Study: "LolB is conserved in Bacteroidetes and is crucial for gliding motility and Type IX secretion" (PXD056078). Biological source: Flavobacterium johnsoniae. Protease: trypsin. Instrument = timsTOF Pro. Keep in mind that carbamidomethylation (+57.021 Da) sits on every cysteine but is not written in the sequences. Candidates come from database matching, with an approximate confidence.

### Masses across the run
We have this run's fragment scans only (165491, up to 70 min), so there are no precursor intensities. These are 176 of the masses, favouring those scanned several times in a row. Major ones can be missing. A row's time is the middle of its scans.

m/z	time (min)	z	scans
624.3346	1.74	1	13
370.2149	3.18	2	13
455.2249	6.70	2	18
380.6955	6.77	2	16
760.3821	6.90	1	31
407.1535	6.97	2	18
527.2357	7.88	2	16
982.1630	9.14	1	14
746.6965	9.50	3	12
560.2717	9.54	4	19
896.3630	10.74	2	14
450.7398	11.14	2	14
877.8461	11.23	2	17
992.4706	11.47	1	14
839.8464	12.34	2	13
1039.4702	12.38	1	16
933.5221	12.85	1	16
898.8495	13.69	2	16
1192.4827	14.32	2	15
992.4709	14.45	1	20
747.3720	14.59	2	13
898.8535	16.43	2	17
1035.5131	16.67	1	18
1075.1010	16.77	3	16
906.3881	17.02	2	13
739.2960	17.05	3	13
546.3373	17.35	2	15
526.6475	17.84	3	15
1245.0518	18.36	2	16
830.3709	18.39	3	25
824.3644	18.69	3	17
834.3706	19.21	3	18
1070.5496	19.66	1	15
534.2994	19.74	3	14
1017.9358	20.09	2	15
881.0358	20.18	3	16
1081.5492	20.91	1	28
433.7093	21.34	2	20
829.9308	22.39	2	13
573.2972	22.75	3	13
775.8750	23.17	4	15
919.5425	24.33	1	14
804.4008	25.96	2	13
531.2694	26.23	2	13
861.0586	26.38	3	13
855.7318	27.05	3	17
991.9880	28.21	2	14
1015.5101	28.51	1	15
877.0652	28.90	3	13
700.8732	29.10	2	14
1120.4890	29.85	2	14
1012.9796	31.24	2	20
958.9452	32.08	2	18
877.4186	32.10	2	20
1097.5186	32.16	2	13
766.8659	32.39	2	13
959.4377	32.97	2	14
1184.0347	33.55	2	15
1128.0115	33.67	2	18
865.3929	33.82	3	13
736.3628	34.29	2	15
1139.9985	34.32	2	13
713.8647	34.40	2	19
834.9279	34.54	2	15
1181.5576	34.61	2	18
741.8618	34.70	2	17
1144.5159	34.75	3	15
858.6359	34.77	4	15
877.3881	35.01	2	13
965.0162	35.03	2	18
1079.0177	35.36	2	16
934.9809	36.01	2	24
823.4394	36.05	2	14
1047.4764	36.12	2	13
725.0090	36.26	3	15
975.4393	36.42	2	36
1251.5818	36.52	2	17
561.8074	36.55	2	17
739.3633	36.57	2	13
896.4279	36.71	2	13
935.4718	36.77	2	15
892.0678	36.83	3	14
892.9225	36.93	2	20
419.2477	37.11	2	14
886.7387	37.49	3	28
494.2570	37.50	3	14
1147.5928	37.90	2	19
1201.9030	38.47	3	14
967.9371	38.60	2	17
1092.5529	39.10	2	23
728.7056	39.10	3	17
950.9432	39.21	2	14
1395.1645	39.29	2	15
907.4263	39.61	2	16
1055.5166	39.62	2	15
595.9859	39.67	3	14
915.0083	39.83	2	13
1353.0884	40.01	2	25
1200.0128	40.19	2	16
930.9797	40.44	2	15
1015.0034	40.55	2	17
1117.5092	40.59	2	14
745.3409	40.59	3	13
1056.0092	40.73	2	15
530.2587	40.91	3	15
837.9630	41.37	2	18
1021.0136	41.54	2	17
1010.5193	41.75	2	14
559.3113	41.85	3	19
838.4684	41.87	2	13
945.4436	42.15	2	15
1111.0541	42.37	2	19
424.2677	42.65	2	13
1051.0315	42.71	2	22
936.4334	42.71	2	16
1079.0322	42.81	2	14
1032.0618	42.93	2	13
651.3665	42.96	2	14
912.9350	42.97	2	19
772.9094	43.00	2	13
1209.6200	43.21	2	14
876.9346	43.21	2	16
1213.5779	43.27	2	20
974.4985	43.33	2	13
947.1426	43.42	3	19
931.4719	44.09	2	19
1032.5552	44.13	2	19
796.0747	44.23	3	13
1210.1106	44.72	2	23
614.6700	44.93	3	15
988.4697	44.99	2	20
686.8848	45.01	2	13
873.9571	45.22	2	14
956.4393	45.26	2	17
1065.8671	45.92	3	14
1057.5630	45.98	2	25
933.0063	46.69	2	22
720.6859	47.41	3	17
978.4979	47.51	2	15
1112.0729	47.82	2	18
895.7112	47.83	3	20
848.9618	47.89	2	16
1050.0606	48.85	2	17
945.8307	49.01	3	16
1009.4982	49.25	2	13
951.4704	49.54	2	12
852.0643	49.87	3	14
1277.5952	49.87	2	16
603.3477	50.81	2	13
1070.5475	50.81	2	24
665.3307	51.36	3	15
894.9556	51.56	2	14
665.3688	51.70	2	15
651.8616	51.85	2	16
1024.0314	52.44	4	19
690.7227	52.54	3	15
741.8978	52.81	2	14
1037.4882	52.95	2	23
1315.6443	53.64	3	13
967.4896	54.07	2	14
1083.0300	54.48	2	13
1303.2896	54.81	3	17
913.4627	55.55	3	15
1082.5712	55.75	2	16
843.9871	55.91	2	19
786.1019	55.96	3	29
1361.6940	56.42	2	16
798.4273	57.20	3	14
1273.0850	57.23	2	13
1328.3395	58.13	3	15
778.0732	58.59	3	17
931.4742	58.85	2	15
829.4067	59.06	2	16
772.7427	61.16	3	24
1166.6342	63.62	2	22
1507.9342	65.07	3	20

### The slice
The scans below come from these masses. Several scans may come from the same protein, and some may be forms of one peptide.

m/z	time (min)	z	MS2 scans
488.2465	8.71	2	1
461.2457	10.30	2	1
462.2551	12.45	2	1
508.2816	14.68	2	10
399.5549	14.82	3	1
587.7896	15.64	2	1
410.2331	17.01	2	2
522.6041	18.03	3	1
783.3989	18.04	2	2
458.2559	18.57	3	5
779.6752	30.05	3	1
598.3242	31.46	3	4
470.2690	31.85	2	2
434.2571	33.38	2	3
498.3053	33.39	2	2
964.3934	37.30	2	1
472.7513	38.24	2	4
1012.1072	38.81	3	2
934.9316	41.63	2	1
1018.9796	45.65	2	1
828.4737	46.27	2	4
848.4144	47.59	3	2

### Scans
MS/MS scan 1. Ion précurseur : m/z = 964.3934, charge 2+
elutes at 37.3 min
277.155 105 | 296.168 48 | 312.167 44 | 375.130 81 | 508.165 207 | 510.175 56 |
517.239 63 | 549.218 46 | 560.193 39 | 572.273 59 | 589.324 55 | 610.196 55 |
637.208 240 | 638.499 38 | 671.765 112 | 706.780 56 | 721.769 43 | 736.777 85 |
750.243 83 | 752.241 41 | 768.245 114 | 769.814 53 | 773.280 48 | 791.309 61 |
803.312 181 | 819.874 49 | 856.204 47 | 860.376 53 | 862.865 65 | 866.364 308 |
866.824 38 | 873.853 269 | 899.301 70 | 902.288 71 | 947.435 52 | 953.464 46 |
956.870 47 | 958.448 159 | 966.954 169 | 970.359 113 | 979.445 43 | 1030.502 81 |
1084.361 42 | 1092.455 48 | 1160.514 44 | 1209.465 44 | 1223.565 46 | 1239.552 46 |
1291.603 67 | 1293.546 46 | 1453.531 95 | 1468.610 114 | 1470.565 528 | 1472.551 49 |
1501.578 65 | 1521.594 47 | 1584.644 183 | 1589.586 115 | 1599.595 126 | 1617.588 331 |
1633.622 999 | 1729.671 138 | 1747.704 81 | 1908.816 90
Fragment annotation:
mz,ion
958.448,y7
1160.514,y9 +MA
508.165,b4
637.208,b5 +E
768.245,b6 +M
899.301,b7 +M
1084.361,b9 +AN
1470.565,b12 +KEE
1633.622,b13 +Y
873.853,b14++ +I
277.155,y2-H2O
750.243,b6-H2O
1453.531,b12-NH3
1729.671,b14-NH3
375.130,internal NEM
Ranked matches:
1. DDYNEMMANKEEYIY: almost certain
Protein: DNA-directed RNA polymerase subunit beta' (rpoC, A5FIJ4)

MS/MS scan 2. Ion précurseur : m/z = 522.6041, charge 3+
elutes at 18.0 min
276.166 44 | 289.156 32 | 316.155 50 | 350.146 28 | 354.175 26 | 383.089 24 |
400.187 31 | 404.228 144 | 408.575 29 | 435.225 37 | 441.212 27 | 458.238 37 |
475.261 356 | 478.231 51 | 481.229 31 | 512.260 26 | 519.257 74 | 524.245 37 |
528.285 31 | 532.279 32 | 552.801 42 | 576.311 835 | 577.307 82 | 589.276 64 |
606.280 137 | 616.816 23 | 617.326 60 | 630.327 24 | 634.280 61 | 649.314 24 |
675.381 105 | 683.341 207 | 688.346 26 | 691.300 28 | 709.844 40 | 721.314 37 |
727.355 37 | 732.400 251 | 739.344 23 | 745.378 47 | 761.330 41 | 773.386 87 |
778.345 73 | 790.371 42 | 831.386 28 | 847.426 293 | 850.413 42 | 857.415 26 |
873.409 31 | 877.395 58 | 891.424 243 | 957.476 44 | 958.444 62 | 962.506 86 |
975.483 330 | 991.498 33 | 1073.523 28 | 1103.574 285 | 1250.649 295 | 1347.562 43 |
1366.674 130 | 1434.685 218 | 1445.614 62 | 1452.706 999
Fragment annotation:
mz,ion
276.166,y2 +TR
404.228,y3 +Q
475.261,y4 +A
576.311,y5 +T
675.381,y6 +V
732.400,y7 +G
847.426,y8 +D
975.483,y9 +Q
1103.574,y10 +K
1250.649,y11 +F
683.341,y12++ +D
1452.706,y13 +S
316.155,b3 +ISD
891.424,b8
458.238,y4-NH3
957.476,y9-H2O
616.816,y11-H2O++
1434.685,y13-H2O
873.409,b8-H2O
1073.523,b10-H2O
478.231,internal SDFK
519.257,internal DFKQ
Ranked matches:
1. ISDFKQDGVTAQTR: almost certain
Protein: Peptidase family M1, membrane alanine aminopeptidase (Fjoh_1191, A5FKP8)

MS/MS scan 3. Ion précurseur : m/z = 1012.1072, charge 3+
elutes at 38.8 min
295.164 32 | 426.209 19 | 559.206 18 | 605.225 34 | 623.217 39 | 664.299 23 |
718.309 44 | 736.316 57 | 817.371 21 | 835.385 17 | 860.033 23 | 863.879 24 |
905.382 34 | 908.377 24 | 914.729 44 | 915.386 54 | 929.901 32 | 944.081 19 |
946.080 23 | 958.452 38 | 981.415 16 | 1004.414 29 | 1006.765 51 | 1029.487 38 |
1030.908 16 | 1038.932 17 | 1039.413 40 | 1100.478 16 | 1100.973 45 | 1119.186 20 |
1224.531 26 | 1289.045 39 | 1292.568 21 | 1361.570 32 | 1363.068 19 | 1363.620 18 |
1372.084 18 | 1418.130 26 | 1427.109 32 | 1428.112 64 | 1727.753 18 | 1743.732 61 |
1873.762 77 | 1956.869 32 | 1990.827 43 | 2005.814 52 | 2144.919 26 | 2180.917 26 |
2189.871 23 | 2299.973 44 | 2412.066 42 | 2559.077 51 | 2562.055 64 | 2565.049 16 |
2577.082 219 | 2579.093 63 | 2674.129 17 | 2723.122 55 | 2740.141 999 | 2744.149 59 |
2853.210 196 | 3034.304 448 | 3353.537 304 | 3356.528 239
Against scan 1, the neutral mass is about 1106.53 Da heavier. The peaks in common include scan 1's y7. Shifted by that mass, divided by the ion's charge: scan 1's b5 to 1743.732 (b15 here), b7 to 2005.814 (b17 here), b12 to 2577.082 (b22 here), b13 to 2740.141 (b23 here), b14++ to 1427.109 (b24++ here).
Fragment annotation:
mz,ion
295.164,y2 +IY
958.452,y7
1029.487,y8 +A
1100.478,y18++
2412.066,y20 +IV
736.316,b6
835.385,b7 +V
1743.732,b15
2005.814,b17 +MM
1038.932,b18++ +A
1224.531,b21++ +NKE
2577.082,b22 +E
1289.045,b22++
2740.141,b23 +Y
2853.210,b24 +I
1427.109,b24++
605.225,b5-H2O
718.309,b6-H2O
817.371,b7-H2O
2559.077,b22-H2O
2723.122,b23-NH3
1361.570,b23-H2O++
3034.304,precursor
Ranked matches:
1. EYDNTIVGSKDDYNEMMANKEEYIY: highly likely
Protein: DNA-directed RNA polymerase subunit beta' (rpoC, A5FIJ4)

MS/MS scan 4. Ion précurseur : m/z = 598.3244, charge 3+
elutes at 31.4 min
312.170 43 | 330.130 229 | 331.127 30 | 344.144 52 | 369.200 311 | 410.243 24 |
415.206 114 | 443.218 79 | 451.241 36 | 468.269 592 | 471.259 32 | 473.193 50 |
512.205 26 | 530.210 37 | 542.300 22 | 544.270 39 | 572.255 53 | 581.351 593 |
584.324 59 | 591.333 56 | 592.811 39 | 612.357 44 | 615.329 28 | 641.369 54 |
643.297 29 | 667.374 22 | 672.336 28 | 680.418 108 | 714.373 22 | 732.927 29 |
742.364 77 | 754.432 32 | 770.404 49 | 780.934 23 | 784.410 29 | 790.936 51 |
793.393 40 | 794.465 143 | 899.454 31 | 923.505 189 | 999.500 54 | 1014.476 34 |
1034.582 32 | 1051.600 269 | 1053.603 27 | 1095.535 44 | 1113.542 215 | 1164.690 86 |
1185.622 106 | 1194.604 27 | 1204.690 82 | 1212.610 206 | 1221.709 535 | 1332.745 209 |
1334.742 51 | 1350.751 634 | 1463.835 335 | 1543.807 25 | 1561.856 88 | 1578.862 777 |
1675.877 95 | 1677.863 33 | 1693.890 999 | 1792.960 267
Fragment annotation:
mz,ion
369.200,y3 +GHR
468.269,y4 +V
581.351,y5 +I
680.418,y6 +V
794.465,y7 +N
923.505,y8 +E
1051.600,y9 +K
1164.690,y10 +L
1221.709,y11 +G
1350.751,y12 +E
1463.835,y13 +L
1578.862,y14 +D
1693.890,y15 +D
330.130,b3 +VDD
443.218,b4 +L
572.255,b5 +E
742.364,b7 +GL
999.500,b9 +KE
1113.542,b10 +N
1212.610,b11 +V
451.241,y4-NH3
1034.582,y9-NH3
1204.690,y11-NH3
1332.745,y12-H2O
780.934,y14-H2O++
1675.877,y15-H2O
1095.535,b10-H2O
1194.604,b11-H2O
714.373,a7
1792.960,precursor
344.144,internal DDL
471.259,internal KENV
Ranked matches:
1. VDDLEGLKENVIVGHR: almost certain
Protein: DNA-directed RNA polymerase subunit beta' (rpoC, A5FIJ4)

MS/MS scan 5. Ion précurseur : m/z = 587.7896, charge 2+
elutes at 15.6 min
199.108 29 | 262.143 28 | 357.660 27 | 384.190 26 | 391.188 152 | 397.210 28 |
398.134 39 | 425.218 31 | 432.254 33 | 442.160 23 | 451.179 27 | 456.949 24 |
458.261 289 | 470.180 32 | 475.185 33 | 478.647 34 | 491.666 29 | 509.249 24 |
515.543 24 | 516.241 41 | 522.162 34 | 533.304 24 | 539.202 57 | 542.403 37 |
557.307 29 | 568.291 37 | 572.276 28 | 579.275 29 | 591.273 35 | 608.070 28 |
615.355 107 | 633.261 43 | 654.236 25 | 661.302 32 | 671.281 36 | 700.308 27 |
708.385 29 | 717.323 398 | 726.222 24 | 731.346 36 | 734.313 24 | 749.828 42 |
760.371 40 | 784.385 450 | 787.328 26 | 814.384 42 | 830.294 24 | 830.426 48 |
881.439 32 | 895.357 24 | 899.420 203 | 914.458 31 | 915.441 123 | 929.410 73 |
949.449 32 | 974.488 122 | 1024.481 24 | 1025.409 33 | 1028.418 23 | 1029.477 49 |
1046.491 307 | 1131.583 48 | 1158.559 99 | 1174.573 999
Fragment annotation:
mz,ion
458.261,y4
784.385,y7 +PND
899.420,y8 +D
1046.491,y9 +F
717.323,b6
814.384,b7 +P
929.410,b8 +D
384.190,y7-NH3++
1029.477,y9-NH3
700.308,b6-NH3
579.275,precursor-NH3++
442.160,internal DPND
Ranked matches:
1. KFDPNDPDVK: almost certain
Protein: histidine kinase (SAMN05444388_108115, A0A1M5RET5)

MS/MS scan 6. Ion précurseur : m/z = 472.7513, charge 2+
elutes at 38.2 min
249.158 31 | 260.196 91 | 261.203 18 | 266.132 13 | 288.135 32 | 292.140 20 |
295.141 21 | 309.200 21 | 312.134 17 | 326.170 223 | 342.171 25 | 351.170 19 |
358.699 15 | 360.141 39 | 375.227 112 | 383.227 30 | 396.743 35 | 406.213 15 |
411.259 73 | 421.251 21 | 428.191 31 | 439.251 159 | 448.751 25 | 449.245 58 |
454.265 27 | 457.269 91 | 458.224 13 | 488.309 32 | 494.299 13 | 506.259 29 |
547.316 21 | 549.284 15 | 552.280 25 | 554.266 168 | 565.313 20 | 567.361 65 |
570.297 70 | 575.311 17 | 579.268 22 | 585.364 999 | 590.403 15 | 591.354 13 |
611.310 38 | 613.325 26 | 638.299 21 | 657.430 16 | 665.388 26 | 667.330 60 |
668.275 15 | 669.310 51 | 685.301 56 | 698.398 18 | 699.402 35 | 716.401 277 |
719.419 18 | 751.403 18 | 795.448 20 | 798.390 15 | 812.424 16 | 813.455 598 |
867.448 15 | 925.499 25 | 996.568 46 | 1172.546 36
Fragment annotation:
mz,ion
260.196,y2 +LK
375.227,y3 +D
488.309,y4 +I
585.364,y5 +P
716.401,y6 +M
358.699,y6++
813.455,y7 +P
360.141,b3 +MPM
685.301,b6 +PID
798.390,b7 +L
567.361,y5-H2O
698.398,y6-H2O
795.448,y7-H2O
326.170,internal PID
554.266,internal PMPID
Ranked matches:
1. MPMPIDLK: almost certain
Protein: Peptidase family M1, membrane alanine aminopeptidase (Fjoh_1191, A5FKP8)

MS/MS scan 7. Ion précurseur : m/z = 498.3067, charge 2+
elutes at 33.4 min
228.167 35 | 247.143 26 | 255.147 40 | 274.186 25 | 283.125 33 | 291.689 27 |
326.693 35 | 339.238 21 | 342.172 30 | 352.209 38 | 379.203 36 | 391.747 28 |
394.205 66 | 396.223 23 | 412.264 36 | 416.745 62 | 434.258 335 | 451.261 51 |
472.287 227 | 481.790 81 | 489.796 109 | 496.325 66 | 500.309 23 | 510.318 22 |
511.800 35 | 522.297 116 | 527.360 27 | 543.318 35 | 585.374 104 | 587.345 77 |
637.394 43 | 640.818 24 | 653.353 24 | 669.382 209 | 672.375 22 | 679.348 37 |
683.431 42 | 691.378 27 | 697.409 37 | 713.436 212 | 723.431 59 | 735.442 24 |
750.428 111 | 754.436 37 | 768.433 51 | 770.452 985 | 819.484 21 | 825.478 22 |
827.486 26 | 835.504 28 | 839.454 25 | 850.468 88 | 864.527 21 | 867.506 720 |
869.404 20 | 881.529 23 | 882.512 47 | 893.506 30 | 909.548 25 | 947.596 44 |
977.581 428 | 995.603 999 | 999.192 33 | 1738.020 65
Fragment annotation:
mz,ion
472.287,y4
585.374,y5 +I
713.436,y6 +Q
770.452,y7 +G
867.506,y8 +P
434.258,y8++
637.394,b6
255.147,y2-NH3
342.172,y3-NH3
850.468,y8-NH3
394.205,b4-NH3
489.796,precursor-NH3++
995.603,precursor
396.223,internal PGQI
Ranked matches:
1. KPGQIISPR: almost certain
Protein: DNA-directed RNA polymerase subunit beta' (rpoC, A5FIJ4)

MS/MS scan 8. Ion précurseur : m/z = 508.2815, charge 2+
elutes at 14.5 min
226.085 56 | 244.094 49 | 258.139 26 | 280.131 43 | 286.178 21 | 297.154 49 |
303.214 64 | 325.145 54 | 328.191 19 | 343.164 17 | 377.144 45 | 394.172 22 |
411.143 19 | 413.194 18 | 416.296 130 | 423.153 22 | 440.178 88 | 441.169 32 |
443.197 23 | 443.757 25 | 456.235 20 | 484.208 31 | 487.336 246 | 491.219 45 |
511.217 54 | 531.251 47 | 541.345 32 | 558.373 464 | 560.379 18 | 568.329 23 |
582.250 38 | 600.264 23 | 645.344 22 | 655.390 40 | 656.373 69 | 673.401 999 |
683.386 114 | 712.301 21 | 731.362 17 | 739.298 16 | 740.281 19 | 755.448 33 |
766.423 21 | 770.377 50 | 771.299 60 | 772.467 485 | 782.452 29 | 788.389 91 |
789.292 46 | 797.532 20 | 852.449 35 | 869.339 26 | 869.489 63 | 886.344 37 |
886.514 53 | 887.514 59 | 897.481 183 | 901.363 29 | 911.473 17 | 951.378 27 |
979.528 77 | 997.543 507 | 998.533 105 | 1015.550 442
Fragment annotation:
mz,ion
303.214,y2 +KR
416.296,y3 +L
487.336,y4 +A
558.373,y5 +A
673.401,y6 +D
772.467,y7 +V
886.514,y8 +N
443.757,y8++
244.094,b2 +EN
343.164,b3 +V
600.264,b6 +DAA
541.345,y5-NH3
655.390,y6-H2O
656.373,y6-NH3
755.448,y7-NH3
869.489,y8-NH3
226.085,b2-H2O
440.178,b4-H2O
441.169,b4-NH3
511.217,b5-H2O
582.250,b6-H2O
1015.550,precursor
887.514,y8 isotope
Ranked matches:
1. ENVDAALKR: almost certain
Protein: Peptidase family M1, membrane alanine aminopeptidase (Fjoh_1191, A5FKP8)

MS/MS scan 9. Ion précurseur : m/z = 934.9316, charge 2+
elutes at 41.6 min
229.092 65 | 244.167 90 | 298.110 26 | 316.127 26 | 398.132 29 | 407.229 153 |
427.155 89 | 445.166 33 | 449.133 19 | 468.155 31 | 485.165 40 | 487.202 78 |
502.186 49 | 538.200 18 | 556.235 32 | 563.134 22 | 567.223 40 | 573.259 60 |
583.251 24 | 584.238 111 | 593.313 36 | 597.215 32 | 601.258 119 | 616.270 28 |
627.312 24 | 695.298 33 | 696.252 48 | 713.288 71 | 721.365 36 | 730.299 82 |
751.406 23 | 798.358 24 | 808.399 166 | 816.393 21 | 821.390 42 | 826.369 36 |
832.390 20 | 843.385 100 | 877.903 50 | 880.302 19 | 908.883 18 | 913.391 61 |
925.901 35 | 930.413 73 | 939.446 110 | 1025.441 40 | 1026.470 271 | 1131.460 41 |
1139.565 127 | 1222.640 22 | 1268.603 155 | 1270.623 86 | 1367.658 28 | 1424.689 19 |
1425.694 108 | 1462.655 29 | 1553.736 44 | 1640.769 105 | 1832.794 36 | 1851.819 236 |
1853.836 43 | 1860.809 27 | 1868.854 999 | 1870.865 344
Fragment annotation:
mz,ion
244.167,y2 +PK
407.229,y3 +Y
593.313,y4 +W
721.365,y5 +Q
808.399,y6 +S
939.446,y7 +M
1026.470,y8 +S
1139.565,y9 +L
1268.603,y10 +E
1367.658,y11 +V
1424.689,y12 +G
1553.736,y13 +E
1640.769,y14 +S
877.903,y15++ +N
229.092,b2 +NN
316.127,b3 +S
445.166,b4 +E
502.186,b5 +G
601.258,b6 +V
730.299,b7 +E
843.385,b8 +L
930.413,b9 +S
1462.655,b13
298.110,b3-H2O
427.155,b4-H2O
485.165,b5-NH3
583.251,b6-H2O
584.238,b6-NH3
826.369,b8-NH3
913.391,b9-NH3
1131.460,b11-NH3
573.259,a6
1868.854,precursor
Ranked matches:
1. NNSEGVELSMSQWYPK: almost certain
Protein: Peptidase family M1, membrane alanine aminopeptidase (Fjoh_1191, A5FKP8)

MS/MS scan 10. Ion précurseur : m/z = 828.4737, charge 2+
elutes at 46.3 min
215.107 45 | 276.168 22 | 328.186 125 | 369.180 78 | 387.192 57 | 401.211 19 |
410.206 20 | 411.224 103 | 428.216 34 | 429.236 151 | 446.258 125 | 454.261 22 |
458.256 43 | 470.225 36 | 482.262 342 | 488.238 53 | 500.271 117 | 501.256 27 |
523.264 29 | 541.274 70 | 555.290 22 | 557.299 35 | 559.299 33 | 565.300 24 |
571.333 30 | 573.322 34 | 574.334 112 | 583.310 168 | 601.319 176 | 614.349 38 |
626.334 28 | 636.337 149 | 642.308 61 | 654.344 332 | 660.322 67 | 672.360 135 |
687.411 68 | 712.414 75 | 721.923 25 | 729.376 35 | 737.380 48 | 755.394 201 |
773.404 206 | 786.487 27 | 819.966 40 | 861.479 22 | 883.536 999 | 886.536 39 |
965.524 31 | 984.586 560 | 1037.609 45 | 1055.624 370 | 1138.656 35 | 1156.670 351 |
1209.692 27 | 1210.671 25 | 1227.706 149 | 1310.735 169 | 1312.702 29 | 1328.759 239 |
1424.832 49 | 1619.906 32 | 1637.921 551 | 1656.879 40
Fragment annotation:
mz,ion
276.168,y2 +TR
574.334,y5 +QGI
687.411,y6 +L
786.487,y7 +V
883.536,y8 +P
984.586,y9 +T
1055.624,y10 +A
1156.670,y11 +T
1227.706,y12 +A
614.349,y12++
1328.759,y13 +T
328.186,b3 +DVI
429.236,b4 +T
500.271,b5 +A
601.319,b6 +T
672.360,b7 +A
773.404,b8 +T
1210.671,b12
557.299,y5-NH3
1037.609,y10-H2O
1138.656,y11-H2O
1209.692,y12-H2O
1310.735,y13-H2O
1424.832,y14-NH3
712.414,y14-H2O++
411.224,b4-H2O
482.262,b5-H2O
583.310,b6-H2O
654.344,b7-H2O
755.394,b8-H2O
573.322,a6
819.966,precursor-NH3++
Ranked matches:
1. DVITATATPVLQGITR: almost certain
Protein: DNA-directed RNA polymerase subunit beta' (rpoC, A5FIJ4)

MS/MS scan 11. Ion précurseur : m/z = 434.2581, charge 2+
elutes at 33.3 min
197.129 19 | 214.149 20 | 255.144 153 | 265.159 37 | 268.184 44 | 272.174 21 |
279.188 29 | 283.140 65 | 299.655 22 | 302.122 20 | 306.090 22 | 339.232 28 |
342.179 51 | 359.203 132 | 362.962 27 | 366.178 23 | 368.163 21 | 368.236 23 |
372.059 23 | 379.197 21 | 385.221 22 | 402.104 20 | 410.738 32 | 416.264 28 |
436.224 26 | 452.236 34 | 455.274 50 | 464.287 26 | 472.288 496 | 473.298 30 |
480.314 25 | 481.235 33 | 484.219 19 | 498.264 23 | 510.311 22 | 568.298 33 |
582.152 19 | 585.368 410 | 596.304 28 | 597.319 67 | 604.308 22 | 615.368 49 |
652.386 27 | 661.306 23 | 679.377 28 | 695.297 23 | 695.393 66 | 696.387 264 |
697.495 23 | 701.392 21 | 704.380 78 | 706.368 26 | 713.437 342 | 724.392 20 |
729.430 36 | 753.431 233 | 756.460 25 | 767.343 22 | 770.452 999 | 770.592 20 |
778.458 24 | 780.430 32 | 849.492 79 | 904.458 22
Compared with scan 7, this peptide measures about 128.10 Da lighter. The peaks in common include scan 7's y4, y5, y6 and y7.
Fragment annotation:
mz,ion
272.174,y2 +PR
359.203,y3 +S
472.288,y4 +I
585.368,y5 +I
713.437,y6 +Q
770.452,y7 +G
283.140,b3 +PGQ
342.179,y3-NH3
753.431,y7-NH3
379.197,b4-NH3
255.144,a3
Ranked matches:
1. PGQIISPR: almost certain
Protein: DNA-directed RNA polymerase subunit beta' (rpoC, A5FIJ4)

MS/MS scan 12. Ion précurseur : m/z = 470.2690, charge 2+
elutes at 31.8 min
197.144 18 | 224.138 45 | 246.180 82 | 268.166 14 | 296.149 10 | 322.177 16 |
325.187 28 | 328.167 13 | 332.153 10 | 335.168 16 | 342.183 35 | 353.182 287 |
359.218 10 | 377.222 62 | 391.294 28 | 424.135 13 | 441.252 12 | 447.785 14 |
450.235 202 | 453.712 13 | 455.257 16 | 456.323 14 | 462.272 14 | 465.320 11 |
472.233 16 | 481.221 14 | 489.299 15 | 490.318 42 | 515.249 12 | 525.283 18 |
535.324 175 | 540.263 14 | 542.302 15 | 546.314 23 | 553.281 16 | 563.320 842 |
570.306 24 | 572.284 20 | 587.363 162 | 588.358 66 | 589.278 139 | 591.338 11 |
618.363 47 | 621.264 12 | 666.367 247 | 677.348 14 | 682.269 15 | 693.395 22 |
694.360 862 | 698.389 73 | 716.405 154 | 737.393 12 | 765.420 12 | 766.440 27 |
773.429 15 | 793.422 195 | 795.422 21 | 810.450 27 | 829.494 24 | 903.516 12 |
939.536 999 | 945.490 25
Fragment annotation: none made
Ranked matches: no reliable match

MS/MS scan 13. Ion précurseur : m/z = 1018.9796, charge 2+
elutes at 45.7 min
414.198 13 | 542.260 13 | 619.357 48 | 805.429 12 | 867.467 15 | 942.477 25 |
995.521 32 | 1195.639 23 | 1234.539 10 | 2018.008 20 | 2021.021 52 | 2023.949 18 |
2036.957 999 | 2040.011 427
Fragment annotation:
mz,ion
619.357,y5
805.429,y7 +AD
942.477,y8 +H
2036.957,precursor
Ranked matches:
1. LAEFDFEGWHADPYIAR: about even
Protein: Peptidase family M1, membrane alanine aminopeptidase (Fjoh_1191, A5FKP8), if the peptide is right

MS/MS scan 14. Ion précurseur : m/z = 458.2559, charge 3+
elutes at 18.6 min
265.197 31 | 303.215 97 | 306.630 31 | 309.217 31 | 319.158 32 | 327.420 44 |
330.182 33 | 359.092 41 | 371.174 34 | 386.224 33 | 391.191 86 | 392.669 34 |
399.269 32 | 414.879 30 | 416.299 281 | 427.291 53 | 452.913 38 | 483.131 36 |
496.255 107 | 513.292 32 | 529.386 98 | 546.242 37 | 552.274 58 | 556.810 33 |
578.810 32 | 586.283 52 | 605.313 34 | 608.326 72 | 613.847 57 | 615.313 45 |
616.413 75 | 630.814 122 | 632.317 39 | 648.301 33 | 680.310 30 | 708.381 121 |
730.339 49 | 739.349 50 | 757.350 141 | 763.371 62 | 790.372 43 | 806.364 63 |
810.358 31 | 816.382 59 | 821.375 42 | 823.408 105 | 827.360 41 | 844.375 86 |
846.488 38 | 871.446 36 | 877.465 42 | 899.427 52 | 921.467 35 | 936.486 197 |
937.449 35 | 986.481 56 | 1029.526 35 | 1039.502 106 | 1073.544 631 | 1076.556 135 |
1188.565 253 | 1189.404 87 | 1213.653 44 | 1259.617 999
Fragment annotation:
mz,ion
303.215,y2 +KR
416.299,y3 +L
529.386,y4 +L
265.197,y4++
616.413,y5 +S
757.350,b6
844.375,b7 +S
399.269,y3-NH3
556.810,y9-H2O++
613.847,y10-NH3++
496.255,b4-H2O
739.349,b6-H2O
827.360,b7-NH3
816.382,a7
Ranked matches:
1. ELRDENSLLKR: highly likely
Protein: DNA-directed RNA polymerase subunit beta' (rpoC, A5FIJ4)

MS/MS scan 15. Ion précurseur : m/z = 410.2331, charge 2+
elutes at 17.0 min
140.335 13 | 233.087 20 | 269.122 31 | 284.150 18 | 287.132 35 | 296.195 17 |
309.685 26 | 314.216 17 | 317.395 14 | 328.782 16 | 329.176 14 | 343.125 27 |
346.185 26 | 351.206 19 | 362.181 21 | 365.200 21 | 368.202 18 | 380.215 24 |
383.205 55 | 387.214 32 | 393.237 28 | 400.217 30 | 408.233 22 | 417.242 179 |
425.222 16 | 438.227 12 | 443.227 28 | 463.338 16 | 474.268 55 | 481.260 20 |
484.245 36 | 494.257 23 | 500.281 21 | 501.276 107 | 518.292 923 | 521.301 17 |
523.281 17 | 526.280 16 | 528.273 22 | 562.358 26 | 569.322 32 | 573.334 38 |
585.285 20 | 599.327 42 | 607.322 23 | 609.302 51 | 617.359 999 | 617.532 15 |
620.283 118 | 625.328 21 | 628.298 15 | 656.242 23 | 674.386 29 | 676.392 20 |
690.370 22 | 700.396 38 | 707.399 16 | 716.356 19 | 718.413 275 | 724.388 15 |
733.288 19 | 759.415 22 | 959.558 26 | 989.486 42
Fragment annotation:
mz,ion
417.242,y3 +LER
518.292,y4 +T
617.359,y5 +V
718.413,y6 +T
287.132,y2-NH3
400.217,y3-NH3
500.281,y4-H2O
501.276,y4-NH3
700.396,y6-H2O
Ranked matches:
1. TTVTLER: almost certain
Protein: Peptidase family M1, membrane alanine aminopeptidase (Fjoh_1191, A5FKP8)

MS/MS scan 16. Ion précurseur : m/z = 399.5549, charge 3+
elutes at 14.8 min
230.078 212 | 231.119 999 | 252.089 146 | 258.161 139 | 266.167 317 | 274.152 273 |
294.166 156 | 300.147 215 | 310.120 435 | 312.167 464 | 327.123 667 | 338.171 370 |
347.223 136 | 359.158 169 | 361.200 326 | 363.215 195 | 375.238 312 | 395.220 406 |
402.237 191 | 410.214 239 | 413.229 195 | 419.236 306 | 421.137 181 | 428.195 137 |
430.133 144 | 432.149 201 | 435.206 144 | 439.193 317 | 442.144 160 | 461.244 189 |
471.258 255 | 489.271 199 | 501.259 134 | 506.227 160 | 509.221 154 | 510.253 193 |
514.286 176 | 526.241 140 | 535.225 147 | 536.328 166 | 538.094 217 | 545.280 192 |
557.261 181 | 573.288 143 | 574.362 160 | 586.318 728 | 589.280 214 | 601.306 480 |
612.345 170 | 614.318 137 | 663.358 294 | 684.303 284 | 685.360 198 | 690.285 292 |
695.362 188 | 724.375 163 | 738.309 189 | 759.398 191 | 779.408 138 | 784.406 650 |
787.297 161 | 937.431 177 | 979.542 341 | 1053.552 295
Fragment annotation:
mz,ion
489.271,y4
586.318,y5 +P
784.406,y7 +PT
461.244,y8++ +H
413.229,b3 +FKH
471.258,y4-H2O
258.161,b2-H2O
395.220,b3-H2O
Ranked matches:
1. FKHPTPNDIK: highly likely
Protein: Peptidase family M1, membrane alanine aminopeptidase (Fjoh_1191, A5FKP8)

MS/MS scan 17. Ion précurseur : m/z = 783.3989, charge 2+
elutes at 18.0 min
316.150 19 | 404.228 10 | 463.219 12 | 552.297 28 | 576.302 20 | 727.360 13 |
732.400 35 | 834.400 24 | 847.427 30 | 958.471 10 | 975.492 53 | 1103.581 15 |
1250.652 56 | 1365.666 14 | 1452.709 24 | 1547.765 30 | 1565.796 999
Same neutral mass as scan 2, at another charge and at about the same time. The peaks in common include that scan's b3, y3, y7, y8, y9, y10, y11 and y13.
Fragment annotation:
mz,ion
404.228,y3 +QTR
732.400,y7
847.427,y8 +D
975.492,y9 +Q
1103.581,y10 +K
552.297,y10++
1250.652,y11 +F
1365.666,y12 +D
1452.709,y13 +S
316.150,b3 +ISD
463.219,b4 +F
834.400,b7 +KQD
1565.796,precursor
Ranked matches:
1. ISDFKQDGVTAQTR: almost certain
Protein: Peptidase family M1, membrane alanine aminopeptidase (Fjoh_1191, A5FKP8)

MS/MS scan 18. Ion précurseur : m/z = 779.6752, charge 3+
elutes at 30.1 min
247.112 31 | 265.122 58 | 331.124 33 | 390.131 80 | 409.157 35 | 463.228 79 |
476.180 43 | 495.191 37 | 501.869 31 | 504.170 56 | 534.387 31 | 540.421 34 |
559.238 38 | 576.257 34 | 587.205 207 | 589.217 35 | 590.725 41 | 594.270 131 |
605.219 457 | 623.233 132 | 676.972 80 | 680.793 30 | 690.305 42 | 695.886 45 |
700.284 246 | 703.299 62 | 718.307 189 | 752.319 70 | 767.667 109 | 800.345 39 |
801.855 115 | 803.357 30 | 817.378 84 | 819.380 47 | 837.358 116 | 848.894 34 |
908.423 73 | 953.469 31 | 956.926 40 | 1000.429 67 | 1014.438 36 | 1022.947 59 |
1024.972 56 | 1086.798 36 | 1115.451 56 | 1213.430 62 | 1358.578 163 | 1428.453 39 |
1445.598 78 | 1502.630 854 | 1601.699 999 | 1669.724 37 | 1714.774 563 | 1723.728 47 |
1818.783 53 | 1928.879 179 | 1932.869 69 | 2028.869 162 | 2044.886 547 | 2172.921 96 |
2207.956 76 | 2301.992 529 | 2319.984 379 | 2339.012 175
Fragment annotation:
mz,ion
463.228,y4
594.270,y5 +M
837.358,y7 +NE
1000.429,y8 +Y
1115.451,y9 +D
1358.578,y11 +KD
1445.598,y12 +S
1502.630,y13 +G
1601.699,y14 +V
1714.774,y15 +I
908.423,y16++ +T
2044.886,y18 +DN
1022.947,y18++
2207.956,y19 +Y
623.233,b5
1213.430,y10-NH3
848.894,y15-H2O++
956.926,y17-NH3++
1014.438,y18-NH3++
390.131,b3-H2O
504.170,b4-H2O
605.219,b5-H2O
718.307,b6-H2O
817.378,b7-H2O
2172.921,b19-H2O
265.122,a2
331.124,internal DNT
Ranked matches:
1. EYDNTIVGSKDDYNEMMANK: almost certain
Protein: DNA-directed RNA polymerase subunit beta' (rpoC, A5FIJ4)

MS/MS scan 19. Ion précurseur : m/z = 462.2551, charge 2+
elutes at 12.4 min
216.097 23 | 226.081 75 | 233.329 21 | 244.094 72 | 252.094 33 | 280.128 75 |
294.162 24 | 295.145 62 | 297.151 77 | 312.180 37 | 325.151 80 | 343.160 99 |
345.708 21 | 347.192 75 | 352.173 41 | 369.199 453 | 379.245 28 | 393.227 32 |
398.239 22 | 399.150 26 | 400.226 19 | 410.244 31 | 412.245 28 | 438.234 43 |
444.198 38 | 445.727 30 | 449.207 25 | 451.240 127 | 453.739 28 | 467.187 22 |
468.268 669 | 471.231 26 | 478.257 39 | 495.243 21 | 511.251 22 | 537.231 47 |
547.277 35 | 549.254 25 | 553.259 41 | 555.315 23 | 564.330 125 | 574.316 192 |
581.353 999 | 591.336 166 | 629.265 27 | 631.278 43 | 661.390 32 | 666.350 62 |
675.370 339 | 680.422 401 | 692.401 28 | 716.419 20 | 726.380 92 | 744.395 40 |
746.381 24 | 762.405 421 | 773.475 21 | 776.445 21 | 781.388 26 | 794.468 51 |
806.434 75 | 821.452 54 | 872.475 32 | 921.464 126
Relative to scan 4, the neutral mass is about 869.46 Da lighter. Shared peaks include scan 4's y3, y4, y5, y6 and y7. Moved by the same mass: that scan's b10 to 244.094 (b2 here), b11 to 343.160 (b3 here).
Fragment annotation:
mz,ion
312.180,y2 +HR
369.199,y3 +G
468.268,y4 +V
581.353,y5 +I
680.422,y6 +V
794.468,y7 +N
244.094,b2 +EN
343.160,b3 +V
555.315,b5 +IV
352.173,y3-NH3
451.240,y4-NH3
564.330,y5-NH3
226.081,b2-H2O
325.151,b3-H2O
438.234,b4-H2O
216.097,a2
453.739,precursor-NH3++
Ranked matches:
1. ENVIVGHR: almost certain
Protein: DNA-directed RNA polymerase subunit beta' (rpoC, A5FIJ4)

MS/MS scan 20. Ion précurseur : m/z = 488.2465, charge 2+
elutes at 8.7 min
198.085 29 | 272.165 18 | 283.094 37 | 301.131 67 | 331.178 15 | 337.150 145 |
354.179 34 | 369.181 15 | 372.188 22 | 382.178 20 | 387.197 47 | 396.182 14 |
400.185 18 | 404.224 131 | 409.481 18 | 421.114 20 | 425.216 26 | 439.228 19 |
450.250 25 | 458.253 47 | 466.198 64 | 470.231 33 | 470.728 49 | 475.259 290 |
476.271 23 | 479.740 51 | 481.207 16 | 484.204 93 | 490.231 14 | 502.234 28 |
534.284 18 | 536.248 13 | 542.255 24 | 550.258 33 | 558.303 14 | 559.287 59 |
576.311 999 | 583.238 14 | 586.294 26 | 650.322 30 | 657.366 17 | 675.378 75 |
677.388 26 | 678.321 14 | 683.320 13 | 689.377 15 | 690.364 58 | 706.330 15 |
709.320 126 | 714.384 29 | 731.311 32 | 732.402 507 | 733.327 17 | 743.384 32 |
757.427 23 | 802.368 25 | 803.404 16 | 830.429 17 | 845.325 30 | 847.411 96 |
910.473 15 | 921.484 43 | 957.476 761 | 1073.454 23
Against scan 17, this peptide measures about 590.30 Da lighter. The peaks in common include scan 17's y3, y7 and y8.
Fragment annotation:
mz,ion
404.224,y3 +QTR
475.259,y4 +A
576.311,y5 +T
675.378,y6 +V
732.402,y7 +G
847.411,y8 +D
400.185,b4
387.197,y3-NH3
558.303,y5-H2O
559.287,y5-NH3
657.366,y6-H2O
714.384,y7-H2O
382.178,b4-H2O
484.204,b5-NH3
372.188,a4
479.740,precursor-NH3++
Ranked matches:
1. QDGVTAQTR: almost certain
Protein: Peptidase family M1, membrane alanine aminopeptidase (Fjoh_1191, A5FKP8)

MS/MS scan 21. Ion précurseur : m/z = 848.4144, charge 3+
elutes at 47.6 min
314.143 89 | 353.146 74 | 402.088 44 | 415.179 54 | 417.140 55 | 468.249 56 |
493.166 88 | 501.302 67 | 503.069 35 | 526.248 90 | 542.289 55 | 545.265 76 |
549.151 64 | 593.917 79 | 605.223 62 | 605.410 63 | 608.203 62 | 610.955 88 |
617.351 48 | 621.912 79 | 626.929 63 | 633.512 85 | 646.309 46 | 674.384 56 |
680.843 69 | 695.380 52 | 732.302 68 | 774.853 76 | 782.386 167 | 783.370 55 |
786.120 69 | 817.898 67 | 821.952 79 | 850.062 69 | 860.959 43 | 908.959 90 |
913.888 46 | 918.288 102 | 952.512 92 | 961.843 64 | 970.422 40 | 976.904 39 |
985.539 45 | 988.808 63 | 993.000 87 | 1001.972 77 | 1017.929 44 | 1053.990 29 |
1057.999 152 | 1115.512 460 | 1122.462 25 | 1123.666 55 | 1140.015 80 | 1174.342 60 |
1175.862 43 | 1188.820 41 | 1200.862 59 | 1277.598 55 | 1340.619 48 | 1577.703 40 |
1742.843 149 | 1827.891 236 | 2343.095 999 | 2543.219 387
Fragment annotation:
mz,ion
952.512,y8
1742.843,y14
1057.999,y17++ +DWA
1115.512,y18++ +D
2343.095,y19 +L
468.249,y8-NH3++
526.248,b5-H2O
783.370,b7-H2O
2543.219,precursor
417.140,internal DDW
Ranked matches:
1. TVLDDWAWAQQNYSFTIDKNK: highly likely
Protein: Peptidase family M1, membrane alanine aminopeptidase (Fjoh_1191, A5FKP8)

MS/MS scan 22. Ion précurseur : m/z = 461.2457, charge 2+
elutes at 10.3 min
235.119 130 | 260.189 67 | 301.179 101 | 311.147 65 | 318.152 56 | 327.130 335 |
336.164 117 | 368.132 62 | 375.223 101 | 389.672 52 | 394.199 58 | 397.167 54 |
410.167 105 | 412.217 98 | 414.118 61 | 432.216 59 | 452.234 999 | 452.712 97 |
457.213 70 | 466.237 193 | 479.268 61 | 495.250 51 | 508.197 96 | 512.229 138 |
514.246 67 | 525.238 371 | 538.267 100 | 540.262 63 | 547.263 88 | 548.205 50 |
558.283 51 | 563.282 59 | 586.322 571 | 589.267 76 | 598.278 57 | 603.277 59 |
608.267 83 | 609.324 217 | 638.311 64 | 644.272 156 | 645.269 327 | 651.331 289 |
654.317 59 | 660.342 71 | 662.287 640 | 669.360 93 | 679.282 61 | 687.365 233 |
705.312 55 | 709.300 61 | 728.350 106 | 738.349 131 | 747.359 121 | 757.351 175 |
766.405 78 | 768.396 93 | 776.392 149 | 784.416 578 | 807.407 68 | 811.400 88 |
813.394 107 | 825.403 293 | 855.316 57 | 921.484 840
Fragment annotation:
mz,ion
375.223,y3 +DIK
586.322,y5 +PN
687.365,y6 +T
784.416,y7 +P
235.119,b2 +HP
336.164,b3 +T
547.263,b5 +PN
662.287,b6 +D
669.360,y6-H2O
766.405,y7-H2O
318.152,b3-H2O
644.272,b6-H2O
645.269,b6-NH3
757.351,b7-H2O
452.234,precursor-H2O++
327.130,internal PND
638.311,internal PTPNDI
Ranked matches:
1. HPTPNDIK: almost certain
Protein: Peptidase family M1, membrane alanine aminopeptidase (Fjoh_1191, A5FKP8)

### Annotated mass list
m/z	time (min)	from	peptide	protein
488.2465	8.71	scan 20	QDGVTAQTR	Peptidase family M1, membrane alanine aminopeptidase (A5FKP8)
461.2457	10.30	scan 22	HPTPNDIK	Peptidase family M1, membrane alanine aminopeptidase (A5FKP8)
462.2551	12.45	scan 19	ENVIVGHR	rpoC
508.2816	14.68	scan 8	ENVDAALKR	Peptidase family M1, membrane alanine aminopeptidase (A5FKP8)
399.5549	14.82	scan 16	FKHPTPNDIK	Peptidase family M1, membrane alanine aminopeptidase (A5FKP8)
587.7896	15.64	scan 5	KFDPNDPDVK	histidine kinase (A0A1M5RET5)
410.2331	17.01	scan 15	TTVTLER	Peptidase family M1, membrane alanine aminopeptidase (A5FKP8)
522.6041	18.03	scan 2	ISDFKQDGVTAQTR	Peptidase family M1, membrane alanine aminopeptidase (A5FKP8)
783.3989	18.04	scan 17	ISDFKQDGVTAQTR	Peptidase family M1, membrane alanine aminopeptidase (A5FKP8)
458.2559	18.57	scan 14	ELRDENSLLKR	rpoC
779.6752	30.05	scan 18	EYDNTIVGSKDDYNEMMANK	rpoC
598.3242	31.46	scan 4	VDDLEGLKENVIVGHR	rpoC
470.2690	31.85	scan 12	unknown	-
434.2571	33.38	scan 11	PGQIISPR	rpoC
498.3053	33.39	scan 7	KPGQIISPR	rpoC
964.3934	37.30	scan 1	DDYNEMMANKEEYIY	rpoC
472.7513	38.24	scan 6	MPMPIDLK	Peptidase family M1, membrane alanine aminopeptidase (A5FKP8)
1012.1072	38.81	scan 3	EYDNTIVGSKDDYNEMMANKEEYIY	rpoC
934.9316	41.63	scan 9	NNSEGVELSMSQWYPK	Peptidase family M1, membrane alanine aminopeptidase (A5FKP8)
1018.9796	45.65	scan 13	LAEFDFEGWHADPYIAR (uncertain)	Peptidase family M1, membrane alanine aminopeptidase (A5FKP8), if the peptide is right
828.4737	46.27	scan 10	DVITATATPVLQGITR	rpoC
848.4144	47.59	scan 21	TVLDDWAWAQQNYSFTIDKNK	Peptidase family M1, membrane alanine aminopeptidase (A5FKP8)

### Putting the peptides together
- Scans 1, 3, 4, 7, 10, 11, 14, 18 and 19: 9 peptides of DNA-directed RNA polymerase subunit beta' (rpoC, A5FIJ4). These scans cover residues 1314-1333, 1343-1358, 1388-1403 and 1412-1436 of its 1436 residues.
- Scans 2, 6, 8, 9, 15, 16, 17, 20, 21 and 22: 9 peptides of Peptidase family M1, membrane alanine aminopeptidase (Fjoh_1191, A5FKP8). These scans cover residues 136-149, 189-204, 481-489, 496-505, 544-550, 554-561 and 593-613 of its 640 residues. Scan 13 may belong here too.